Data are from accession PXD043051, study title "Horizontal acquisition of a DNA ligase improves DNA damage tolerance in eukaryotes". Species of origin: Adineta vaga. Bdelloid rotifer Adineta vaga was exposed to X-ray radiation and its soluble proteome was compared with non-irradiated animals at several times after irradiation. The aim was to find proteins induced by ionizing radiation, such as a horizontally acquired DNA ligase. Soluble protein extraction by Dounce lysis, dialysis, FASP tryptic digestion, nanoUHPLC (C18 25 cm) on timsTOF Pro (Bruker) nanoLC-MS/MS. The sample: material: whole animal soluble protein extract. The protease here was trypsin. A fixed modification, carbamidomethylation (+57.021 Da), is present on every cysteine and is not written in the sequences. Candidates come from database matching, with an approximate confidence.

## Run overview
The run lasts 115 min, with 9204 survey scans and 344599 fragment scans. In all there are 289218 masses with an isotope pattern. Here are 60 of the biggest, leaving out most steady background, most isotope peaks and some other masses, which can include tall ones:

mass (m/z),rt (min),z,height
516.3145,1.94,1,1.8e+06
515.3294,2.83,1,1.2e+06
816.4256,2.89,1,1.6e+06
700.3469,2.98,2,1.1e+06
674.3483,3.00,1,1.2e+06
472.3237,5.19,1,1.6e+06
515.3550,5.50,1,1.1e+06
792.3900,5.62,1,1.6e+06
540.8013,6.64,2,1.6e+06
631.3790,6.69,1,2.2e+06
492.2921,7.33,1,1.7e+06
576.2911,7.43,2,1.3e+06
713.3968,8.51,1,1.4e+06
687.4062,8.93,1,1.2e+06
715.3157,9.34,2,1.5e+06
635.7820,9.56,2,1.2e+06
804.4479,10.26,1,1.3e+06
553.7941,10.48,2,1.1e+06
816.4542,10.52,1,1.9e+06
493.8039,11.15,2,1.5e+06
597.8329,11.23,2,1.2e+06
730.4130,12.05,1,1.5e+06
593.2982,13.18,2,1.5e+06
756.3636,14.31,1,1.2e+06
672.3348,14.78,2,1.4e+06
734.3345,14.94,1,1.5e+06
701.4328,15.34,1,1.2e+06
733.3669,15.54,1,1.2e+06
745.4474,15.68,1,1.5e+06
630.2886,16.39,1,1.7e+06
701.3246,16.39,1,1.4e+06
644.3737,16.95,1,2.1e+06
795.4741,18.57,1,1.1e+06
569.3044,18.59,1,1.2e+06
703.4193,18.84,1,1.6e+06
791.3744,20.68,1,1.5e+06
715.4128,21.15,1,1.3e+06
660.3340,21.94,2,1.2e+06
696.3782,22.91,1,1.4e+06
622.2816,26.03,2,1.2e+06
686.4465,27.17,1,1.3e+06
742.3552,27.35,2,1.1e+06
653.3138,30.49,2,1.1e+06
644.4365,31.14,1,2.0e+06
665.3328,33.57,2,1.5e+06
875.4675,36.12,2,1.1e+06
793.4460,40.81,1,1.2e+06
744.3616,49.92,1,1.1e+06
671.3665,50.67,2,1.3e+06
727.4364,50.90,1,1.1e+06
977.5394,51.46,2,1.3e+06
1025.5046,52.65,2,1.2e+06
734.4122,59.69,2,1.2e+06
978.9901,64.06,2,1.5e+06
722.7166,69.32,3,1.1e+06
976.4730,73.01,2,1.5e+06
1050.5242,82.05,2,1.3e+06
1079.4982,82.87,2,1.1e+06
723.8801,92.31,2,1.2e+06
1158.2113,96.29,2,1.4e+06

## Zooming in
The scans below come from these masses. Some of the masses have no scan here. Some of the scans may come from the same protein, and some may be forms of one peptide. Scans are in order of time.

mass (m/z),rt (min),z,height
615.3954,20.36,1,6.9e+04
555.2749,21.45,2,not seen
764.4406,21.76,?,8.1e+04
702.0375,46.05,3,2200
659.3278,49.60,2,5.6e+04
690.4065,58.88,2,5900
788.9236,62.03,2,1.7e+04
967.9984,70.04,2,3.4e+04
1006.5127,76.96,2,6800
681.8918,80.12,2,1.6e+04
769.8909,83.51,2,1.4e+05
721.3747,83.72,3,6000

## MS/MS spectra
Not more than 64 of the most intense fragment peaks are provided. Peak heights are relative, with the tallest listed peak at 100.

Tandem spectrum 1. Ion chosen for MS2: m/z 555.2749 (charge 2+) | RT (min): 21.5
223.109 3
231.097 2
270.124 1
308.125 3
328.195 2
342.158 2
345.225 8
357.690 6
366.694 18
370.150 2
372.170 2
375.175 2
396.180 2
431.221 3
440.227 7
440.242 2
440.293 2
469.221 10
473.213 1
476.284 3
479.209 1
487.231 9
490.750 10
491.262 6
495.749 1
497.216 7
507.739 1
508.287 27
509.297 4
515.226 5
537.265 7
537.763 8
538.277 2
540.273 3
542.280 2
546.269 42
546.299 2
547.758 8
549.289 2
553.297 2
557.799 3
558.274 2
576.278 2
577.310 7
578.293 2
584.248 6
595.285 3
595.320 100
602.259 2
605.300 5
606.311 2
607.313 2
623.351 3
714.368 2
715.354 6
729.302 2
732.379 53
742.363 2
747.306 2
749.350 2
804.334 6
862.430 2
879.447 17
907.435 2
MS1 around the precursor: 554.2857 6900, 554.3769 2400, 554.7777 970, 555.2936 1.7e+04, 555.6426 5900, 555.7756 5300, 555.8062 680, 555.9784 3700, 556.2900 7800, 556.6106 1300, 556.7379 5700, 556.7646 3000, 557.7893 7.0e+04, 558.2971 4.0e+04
Fragment assignments:
231.097  b_2
308.125  SYG internal
328.195  y_3-NH3
345.225  y_3
357.690  y_6-H2O++
366.694  y_6++
431.221  y_7-H2O++
440.227  y_7++
473.213  TFHS internal
487.231  a_4
490.750  y_8++
491.262  y_4-NH3
497.216  b_4-H2O
508.287  y_4
515.226  b_4
546.269  p-H2O++
577.310  y_5-H2O
578.293  y_5-NH3
584.248  b_5-H2O
595.320  y_5
602.259  b_5
714.368  y_6-H2O
715.354  y_6-NH3
732.379  y_6
747.306  b_6-H2O
804.334  b_7-H2O
879.447  y_7
Candidates:
1) ETFHSYGIR (99%)

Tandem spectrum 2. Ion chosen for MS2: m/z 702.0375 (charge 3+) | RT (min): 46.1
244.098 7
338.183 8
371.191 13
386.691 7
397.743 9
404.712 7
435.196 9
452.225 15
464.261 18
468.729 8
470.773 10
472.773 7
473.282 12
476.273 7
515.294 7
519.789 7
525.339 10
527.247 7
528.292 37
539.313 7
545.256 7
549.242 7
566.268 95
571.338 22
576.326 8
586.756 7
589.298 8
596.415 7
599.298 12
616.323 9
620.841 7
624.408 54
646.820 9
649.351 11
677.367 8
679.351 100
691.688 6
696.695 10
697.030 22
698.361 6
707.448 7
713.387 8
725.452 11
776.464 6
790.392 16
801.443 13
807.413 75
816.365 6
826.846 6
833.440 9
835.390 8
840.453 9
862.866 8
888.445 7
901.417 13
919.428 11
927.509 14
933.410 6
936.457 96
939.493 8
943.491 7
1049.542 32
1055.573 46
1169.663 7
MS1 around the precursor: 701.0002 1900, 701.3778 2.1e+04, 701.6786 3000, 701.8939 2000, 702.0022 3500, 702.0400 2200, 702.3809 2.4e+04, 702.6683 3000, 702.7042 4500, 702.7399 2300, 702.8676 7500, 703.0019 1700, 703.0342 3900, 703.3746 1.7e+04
Fragment assignments:
338.183  y_2
371.191  QIE internal
397.743  b_8-H2O++
435.196  y_3-NH3
452.225  y_3
464.261  b_9++
468.729  y_7++
525.339  b_5
528.292  b_10++
549.242  y_4-NH3
566.268  y_4
576.326  b_11-NH3++
589.298  y_9++
596.415  a_6
624.408  b_6
646.820  y_10++
649.351  b_12++
679.351  y_5
707.448  b_7-H2O
713.387  b_13++
725.452  b_7
790.392  y_13++
807.413  y_6
888.445  y_15++
919.428  y_7-NH3
927.509  b_9
936.457  y_7
943.491  y_16-H2O++
1049.542  y_8
1055.573  b_10
Candidates:
1) LSKPVVTSDQIEQINNYR (99%)

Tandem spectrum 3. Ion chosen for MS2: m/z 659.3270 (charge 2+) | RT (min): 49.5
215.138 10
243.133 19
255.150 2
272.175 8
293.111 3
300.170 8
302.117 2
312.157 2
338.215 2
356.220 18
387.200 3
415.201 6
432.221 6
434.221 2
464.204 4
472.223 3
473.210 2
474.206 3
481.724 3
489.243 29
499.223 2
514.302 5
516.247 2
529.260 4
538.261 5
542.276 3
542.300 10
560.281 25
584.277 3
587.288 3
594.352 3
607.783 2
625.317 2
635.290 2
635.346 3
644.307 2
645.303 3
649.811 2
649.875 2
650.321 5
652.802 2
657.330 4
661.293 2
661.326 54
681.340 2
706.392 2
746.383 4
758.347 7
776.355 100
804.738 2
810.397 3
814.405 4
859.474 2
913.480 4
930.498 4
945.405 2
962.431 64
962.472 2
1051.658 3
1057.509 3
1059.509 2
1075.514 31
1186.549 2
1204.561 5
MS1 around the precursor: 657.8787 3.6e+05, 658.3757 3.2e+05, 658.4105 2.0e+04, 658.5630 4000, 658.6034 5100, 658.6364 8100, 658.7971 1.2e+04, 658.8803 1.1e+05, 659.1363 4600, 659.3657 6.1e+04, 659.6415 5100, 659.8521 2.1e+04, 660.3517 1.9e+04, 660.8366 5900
Fragment assignments:
215.138  a_2
243.133  b_2
272.175  LW-CO internal
300.170  LW internal
302.117  WD internal
356.220  b_3
415.201  y_3-NH3
432.221  y_3
472.223  y_4-NH3
473.210  y_8-NH3++
481.724  y_8++
489.243  y_4
514.302  a_4
516.247  LWDT internal
529.260  y_9-H2O++
538.261  y_9++
542.276  y_5-H2O
542.300  b_4
560.281  y_5
644.307  y_6-NH3
650.321  p-H2O++
657.330  b_5
661.326  y_6
758.347  y_7-H2O
776.355  y_7
945.405  y_8-NH3
962.431  y_8
1057.509  y_9-H2O
1075.514  y_9
1186.549  y_10-H2O
1204.561  y_10
Candidates:
1) LELWDTAGQER (95%)

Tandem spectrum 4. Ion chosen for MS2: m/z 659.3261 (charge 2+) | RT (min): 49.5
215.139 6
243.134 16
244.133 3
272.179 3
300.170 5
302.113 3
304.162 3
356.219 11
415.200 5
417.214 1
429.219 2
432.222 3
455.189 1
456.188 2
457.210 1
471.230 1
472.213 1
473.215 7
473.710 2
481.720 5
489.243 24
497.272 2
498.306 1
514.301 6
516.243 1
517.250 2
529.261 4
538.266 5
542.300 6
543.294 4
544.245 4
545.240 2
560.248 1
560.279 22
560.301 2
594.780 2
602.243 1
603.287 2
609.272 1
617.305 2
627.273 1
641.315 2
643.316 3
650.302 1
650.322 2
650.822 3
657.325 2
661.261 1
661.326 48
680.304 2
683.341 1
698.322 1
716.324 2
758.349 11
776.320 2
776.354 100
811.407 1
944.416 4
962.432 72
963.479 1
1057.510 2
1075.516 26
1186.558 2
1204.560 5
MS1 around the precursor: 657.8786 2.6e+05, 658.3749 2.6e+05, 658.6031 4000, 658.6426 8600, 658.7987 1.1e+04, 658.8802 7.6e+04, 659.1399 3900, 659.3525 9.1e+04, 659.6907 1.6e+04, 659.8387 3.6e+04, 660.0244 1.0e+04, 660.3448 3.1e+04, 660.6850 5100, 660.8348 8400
The same precursor as scan 3 and at about the same time. Shared peaks include scan 3's y_5, y_6, y_7, y_8, y_8++, y_9, y_9++ and y_10.
Fragment assignments:
215.139  a_2
243.134  b_2
300.170  LW internal
302.113  WD internal
304.162  y_2
356.219  b_3
415.200  LWD internal
432.222  y_3
471.230  y_4-H2O
472.213  y_4-NH3
481.720  y_8++
489.243  y_4
514.301  a_4
516.243  LWDT internal
529.261  y_9-H2O++
538.266  y_9++
542.300  b_4
560.279  y_5
643.316  y_6-H2O
650.322  p-H2O++
650.822  p-H2O++ isotope
657.325  b_5
661.326  y_6
758.349  y_7-H2O
776.354  y_7
944.416  y_8-H2O
962.432  y_8
1057.510  y_9-H2O
1075.516  y_9
1186.558  y_10-H2O
1204.560  y_10
Candidates:
1) LELWDTAGQER (95%)

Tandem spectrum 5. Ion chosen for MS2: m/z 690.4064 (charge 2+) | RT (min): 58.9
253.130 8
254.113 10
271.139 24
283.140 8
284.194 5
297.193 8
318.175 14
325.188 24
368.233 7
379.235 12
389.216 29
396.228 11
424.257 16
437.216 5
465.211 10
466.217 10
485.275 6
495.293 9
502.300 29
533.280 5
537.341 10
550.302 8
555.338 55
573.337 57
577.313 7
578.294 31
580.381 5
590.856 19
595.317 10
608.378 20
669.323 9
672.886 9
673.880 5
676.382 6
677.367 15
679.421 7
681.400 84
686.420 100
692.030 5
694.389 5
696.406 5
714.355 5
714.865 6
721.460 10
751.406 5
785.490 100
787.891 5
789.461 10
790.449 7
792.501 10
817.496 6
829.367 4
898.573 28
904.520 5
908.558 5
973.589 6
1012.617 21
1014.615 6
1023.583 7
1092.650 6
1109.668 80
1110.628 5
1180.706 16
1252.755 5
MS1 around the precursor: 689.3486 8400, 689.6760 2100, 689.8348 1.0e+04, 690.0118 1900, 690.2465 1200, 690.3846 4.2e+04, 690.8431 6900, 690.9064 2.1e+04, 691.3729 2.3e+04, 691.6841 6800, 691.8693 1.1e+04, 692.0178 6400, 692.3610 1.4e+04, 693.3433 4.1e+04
Fragment assignments:
253.130  b_3-H2O
254.113  b_3-NH3
271.139  b_3
283.140  APN internal
318.175  y_3
325.188  PNI internal
389.216  y_4
396.228  APNI internal
424.257  PNIV internal
465.211  b_5-NH3
485.275  y_5-NH3
502.300  y_5
537.341  PNIVI internal
555.338  y_11++
573.337  y_6
577.313  b_6-H2O
578.294  b_6-NH3
590.856  y_12++
595.317  b_6
608.378  PNIVIA internal
676.382  b_7-H2O
677.367  b_7-NH3
681.400  p-H2O++
686.420  y_7
694.389  b_7
785.490  y_8
789.461  b_8-H2O
790.449  b_8-NH3
898.573  y_9
973.589  b_10-H2O
1012.617  y_10
1092.650  y_11-NH3
1109.668  y_11
1180.706  y_12
Candidates:
1) QAAPNIVIALAGNK (99%)

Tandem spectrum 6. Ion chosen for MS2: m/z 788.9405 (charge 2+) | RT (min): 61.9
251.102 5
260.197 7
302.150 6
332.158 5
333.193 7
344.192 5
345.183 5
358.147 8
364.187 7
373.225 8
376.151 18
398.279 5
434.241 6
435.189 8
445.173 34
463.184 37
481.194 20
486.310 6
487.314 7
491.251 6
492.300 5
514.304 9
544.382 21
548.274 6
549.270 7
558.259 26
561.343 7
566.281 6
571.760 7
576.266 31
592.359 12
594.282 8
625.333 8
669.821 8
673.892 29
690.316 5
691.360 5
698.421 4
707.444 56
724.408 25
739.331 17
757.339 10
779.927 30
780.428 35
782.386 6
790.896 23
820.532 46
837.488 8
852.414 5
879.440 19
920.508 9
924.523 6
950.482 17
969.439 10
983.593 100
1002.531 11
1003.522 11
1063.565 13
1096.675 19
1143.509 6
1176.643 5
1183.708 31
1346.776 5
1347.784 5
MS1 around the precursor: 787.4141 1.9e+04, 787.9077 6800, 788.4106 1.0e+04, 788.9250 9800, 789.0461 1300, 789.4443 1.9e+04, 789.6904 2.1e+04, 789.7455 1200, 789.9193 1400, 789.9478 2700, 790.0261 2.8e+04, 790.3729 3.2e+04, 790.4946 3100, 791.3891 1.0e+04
Fragment assignments:
302.150  b_3
486.310  a_5
514.304  b_5
698.421  b_7
779.927  p-H2O++
780.428  p-NH3++
879.440  y_9
950.482  y_10
1063.565  y_11
1176.643  y_12
Candidates:
1) GPFVIIAGTTASDVTK (80%)

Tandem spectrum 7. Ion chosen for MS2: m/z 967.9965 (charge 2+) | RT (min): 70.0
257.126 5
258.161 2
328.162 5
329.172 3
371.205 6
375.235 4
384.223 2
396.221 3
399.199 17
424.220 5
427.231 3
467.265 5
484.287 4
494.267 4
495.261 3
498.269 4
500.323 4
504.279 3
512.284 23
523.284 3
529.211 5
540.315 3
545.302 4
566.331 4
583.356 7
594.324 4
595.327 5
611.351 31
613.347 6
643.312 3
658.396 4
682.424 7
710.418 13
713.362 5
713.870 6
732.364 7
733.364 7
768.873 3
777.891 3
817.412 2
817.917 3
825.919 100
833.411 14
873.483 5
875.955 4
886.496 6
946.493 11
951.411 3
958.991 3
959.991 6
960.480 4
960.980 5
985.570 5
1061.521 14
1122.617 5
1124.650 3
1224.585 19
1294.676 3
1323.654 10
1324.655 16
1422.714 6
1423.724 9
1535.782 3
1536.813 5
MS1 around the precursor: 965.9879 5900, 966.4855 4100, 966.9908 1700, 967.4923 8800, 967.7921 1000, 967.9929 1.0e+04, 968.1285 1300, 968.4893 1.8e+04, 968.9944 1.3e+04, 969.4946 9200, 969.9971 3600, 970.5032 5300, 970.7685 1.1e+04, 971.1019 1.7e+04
Fragment assignments:
257.126  b_3
328.162  b_4
371.205  a_5
375.235  y_3
384.223  QAAL internal
399.199  b_5
484.287  a_6
494.267  b_6-H2O
495.261  b_6-NH3
504.279  y_4
512.284  b_6
583.356  a_7
594.324  b_7-NH3
611.351  b_7
682.424  a_8
710.418  b_8
873.483  b_9
958.991  p-H2O++
1324.655  y_11
1423.724  y_12
1536.813  y_13
Candidates:
1) GAQAALVVYDITNS(+27.99)ESLR (45%)
2) GAQAALVVYDIT(+27.99)NSESLR (40%)

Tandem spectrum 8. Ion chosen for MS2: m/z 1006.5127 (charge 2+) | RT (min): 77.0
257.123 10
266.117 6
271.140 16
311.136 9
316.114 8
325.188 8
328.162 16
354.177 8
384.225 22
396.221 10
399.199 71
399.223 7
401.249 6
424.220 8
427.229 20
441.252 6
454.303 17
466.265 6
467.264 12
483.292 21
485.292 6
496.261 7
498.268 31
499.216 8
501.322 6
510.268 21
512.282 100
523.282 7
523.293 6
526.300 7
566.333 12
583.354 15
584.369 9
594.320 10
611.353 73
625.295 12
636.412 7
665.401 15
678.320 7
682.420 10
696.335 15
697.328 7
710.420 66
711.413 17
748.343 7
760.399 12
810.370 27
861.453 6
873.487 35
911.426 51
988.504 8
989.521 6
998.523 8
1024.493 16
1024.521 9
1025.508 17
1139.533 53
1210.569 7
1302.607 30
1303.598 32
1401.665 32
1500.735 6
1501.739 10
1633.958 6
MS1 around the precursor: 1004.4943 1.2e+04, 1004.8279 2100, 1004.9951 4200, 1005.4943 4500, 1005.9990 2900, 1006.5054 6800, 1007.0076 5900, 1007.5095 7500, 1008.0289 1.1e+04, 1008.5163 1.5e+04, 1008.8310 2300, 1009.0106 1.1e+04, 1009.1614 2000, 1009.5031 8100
Fragment assignments:
257.123  b_3
271.140  AQA internal
311.136  b_4-NH3
328.162  b_4
384.225  QAAI internal
399.199  b_5
510.268  y_4
512.282  b_6
583.354  a_7
594.320  b_7-NH3
611.353  b_7
625.295  y_5
678.320  y_6-H2O
696.335  y_6
710.420  b_8
810.370  y_7
873.487  b_9
911.426  y_8
988.504  b_10
1024.493  y_9
1139.533  y_10
1302.607  y_11
1401.665  y_12
1500.735  y_13
1501.739  y_13 isotope
Candidates:
1) GAQAAIVVYDITNADTFSR (99%)

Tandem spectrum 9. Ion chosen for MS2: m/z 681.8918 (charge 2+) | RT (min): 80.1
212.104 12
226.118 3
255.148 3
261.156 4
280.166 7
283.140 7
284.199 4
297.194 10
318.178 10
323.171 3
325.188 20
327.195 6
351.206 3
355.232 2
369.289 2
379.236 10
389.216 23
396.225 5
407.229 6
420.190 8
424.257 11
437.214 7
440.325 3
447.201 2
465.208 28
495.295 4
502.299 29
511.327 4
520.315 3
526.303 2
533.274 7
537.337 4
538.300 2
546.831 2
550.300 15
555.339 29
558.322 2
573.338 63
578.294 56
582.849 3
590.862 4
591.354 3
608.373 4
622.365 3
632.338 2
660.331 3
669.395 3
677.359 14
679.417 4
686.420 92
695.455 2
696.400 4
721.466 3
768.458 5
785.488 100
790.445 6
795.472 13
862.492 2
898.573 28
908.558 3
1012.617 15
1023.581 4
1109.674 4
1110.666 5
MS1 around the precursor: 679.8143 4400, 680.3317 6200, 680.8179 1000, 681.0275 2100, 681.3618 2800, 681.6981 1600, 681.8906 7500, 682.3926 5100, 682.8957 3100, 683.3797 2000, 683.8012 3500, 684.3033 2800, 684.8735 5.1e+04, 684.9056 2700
Relative to scan 5, this peptide measures about 17.03 Da lighter. The peaks in common include scan 5's y_6, y_7, y_8, y_9, y_10, y_11, y_11++ and y_12++. Shifted by that mass: scan 5's b_6 to 578.294, b_7 to 677.359.
Fragment assignments:
212.104  PN internal
226.118  a_3
261.156  y_2
283.140  APN internal
284.199  VIA internal
318.178  y_3
325.188  PNI internal
389.216  y_4
396.225  APNI internal
424.257  PNIV internal
437.214  a_5
447.201  b_5-H2O
465.208  b_5
502.299  y_5
537.337  PNIVI internal
546.831  y_11-NH3++
550.300  a_6
555.339  y_11++
573.338  y_6
578.294  b_6
590.862  y_12++
608.373  PNIVIA internal
660.331  b_7-NH3
669.395  y_7-NH3
677.359  b_7
686.420  y_7
768.458  y_8-NH3
785.488  y_8
790.445  b_8
898.573  y_9
1012.617  y_10
1109.674  y_11
Candidates:
1) (-17.03)-QAAPNIVIALAGNK (99%)

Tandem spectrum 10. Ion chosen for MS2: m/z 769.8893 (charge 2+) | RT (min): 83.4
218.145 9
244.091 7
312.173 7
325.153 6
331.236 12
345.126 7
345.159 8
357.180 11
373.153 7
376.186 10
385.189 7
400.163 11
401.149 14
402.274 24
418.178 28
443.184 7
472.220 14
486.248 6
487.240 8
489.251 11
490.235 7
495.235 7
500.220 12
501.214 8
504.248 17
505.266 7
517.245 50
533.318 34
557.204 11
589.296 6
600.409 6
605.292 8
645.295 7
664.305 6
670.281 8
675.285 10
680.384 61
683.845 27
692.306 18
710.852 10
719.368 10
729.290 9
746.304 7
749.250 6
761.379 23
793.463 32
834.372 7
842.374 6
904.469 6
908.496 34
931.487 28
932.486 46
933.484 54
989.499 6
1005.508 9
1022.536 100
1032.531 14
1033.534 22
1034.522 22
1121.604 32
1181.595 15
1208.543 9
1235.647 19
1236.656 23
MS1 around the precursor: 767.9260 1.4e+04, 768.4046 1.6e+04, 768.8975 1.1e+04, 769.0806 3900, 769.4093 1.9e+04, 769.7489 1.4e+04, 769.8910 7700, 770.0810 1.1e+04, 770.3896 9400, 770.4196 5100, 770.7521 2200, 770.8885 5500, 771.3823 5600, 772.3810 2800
Fragment assignments:
331.236  y_3
345.159  MNV internal
376.186  DIF internal
400.163  b_4-H2O
401.149  b_4-NH3
402.274  y_4
418.178  b_4
489.251  a_5
500.220  b_5-NH3
517.245  b_5
533.318  y_5
680.384  y_6
683.845  y_12++
710.852  y_13-NH3++
719.368  y_13++
729.290  b_7-NH3
746.304  b_7
761.379  p-NH3++
793.463  y_7
842.374  b_8-NH3
908.496  y_8
1005.508  y_9-NH3
1022.536  y_9
1121.604  y_10
1208.543  b_11
1235.647  y_11
1236.656  y_11 isotope
Candidates:
1) TAMNVNDIFMAIAK (99%)

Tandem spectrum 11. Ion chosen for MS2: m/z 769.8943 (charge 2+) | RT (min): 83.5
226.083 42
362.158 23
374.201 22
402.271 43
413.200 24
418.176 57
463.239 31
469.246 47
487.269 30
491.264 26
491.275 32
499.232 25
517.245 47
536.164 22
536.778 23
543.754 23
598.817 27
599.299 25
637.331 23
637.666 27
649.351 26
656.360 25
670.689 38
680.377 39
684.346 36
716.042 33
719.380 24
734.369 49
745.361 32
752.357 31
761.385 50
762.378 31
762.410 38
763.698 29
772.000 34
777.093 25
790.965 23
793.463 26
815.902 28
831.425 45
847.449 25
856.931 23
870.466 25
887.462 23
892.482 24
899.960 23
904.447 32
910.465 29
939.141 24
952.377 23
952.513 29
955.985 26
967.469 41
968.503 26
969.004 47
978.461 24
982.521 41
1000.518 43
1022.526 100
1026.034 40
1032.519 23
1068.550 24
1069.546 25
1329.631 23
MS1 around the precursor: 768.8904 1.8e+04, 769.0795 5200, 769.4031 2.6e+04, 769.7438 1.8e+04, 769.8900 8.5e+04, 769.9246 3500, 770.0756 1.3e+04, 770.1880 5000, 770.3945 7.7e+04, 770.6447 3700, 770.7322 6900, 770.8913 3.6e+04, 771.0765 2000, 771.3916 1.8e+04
The same precursor as scan 10 and at about the same time. Recurring here: that scan's b_4, b_5, y_4, y_6, y_7 and y_9.
Fragment assignments:
402.271  y_4
418.176  b_4
499.232  b_5-H2O
517.245  b_5
680.377  y_6
761.385  p-NH3++
793.463  y_7
1022.526  y_9
Candidates:
1) TAMNVNDIFMAIAK (90%)

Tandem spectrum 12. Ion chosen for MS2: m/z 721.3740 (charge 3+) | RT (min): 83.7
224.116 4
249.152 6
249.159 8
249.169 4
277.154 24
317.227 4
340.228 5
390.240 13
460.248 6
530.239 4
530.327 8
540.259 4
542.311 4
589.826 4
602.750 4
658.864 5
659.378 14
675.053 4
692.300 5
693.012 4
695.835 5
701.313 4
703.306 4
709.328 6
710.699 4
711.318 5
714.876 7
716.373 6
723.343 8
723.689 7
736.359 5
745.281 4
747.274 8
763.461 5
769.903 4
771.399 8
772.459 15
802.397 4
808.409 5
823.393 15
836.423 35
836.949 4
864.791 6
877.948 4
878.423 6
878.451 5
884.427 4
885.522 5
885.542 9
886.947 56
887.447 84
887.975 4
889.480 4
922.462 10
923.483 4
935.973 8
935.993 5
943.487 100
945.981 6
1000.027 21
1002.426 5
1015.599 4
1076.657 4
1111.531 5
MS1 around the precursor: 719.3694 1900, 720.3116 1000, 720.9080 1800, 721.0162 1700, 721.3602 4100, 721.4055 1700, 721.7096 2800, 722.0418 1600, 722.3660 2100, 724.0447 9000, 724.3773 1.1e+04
Fragment assignments: -
Candidates: unidentified

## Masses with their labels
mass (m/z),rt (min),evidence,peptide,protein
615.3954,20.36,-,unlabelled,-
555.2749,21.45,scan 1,ETFHSYGIR,Uncharacterized protein (A0A814UTU3)
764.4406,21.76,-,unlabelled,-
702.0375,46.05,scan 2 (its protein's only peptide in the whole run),LSKPVVTSDQIEQINNYR,Active regulator of SIRT1 (A0A814SNJ7) (rests on one peptide)
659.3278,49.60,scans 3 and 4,LELWDTAGQER,small monomeric GTPase (A0A813X676)
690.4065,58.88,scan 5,QAAPNIVIALAGNK,small monomeric GTPase (A0A813X676)
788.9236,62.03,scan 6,GPFVIIAGTTASDVTK (uncertain),"Uncharacterized protein (A0A814UTU3), if the peptide is right"
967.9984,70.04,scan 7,GAQAALVVYDITNS(+27.99)ESLR (site uncertain),a variant or close relative of small monomeric GTPase (A0A813X676)
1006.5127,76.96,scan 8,GAQAAIVVYDITNADTFSR,small monomeric GTPase (A0A813X676)
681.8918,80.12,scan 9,(-17.03)-QAAPNIVIALAGNK,small monomeric GTPase (A0A813X676)
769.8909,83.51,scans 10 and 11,TAMNVNDIFMAIAK,small monomeric GTPase (A0A813X676)
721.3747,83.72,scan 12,unlabelled,-

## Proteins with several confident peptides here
- Scans 3, 4, 5, 7, 8, 9, 10 and 11: 5 peptides of small monomeric GTPase (JYZ213_LOCUS8746, A0A813X676, Adineta steineri) or of its close relatives.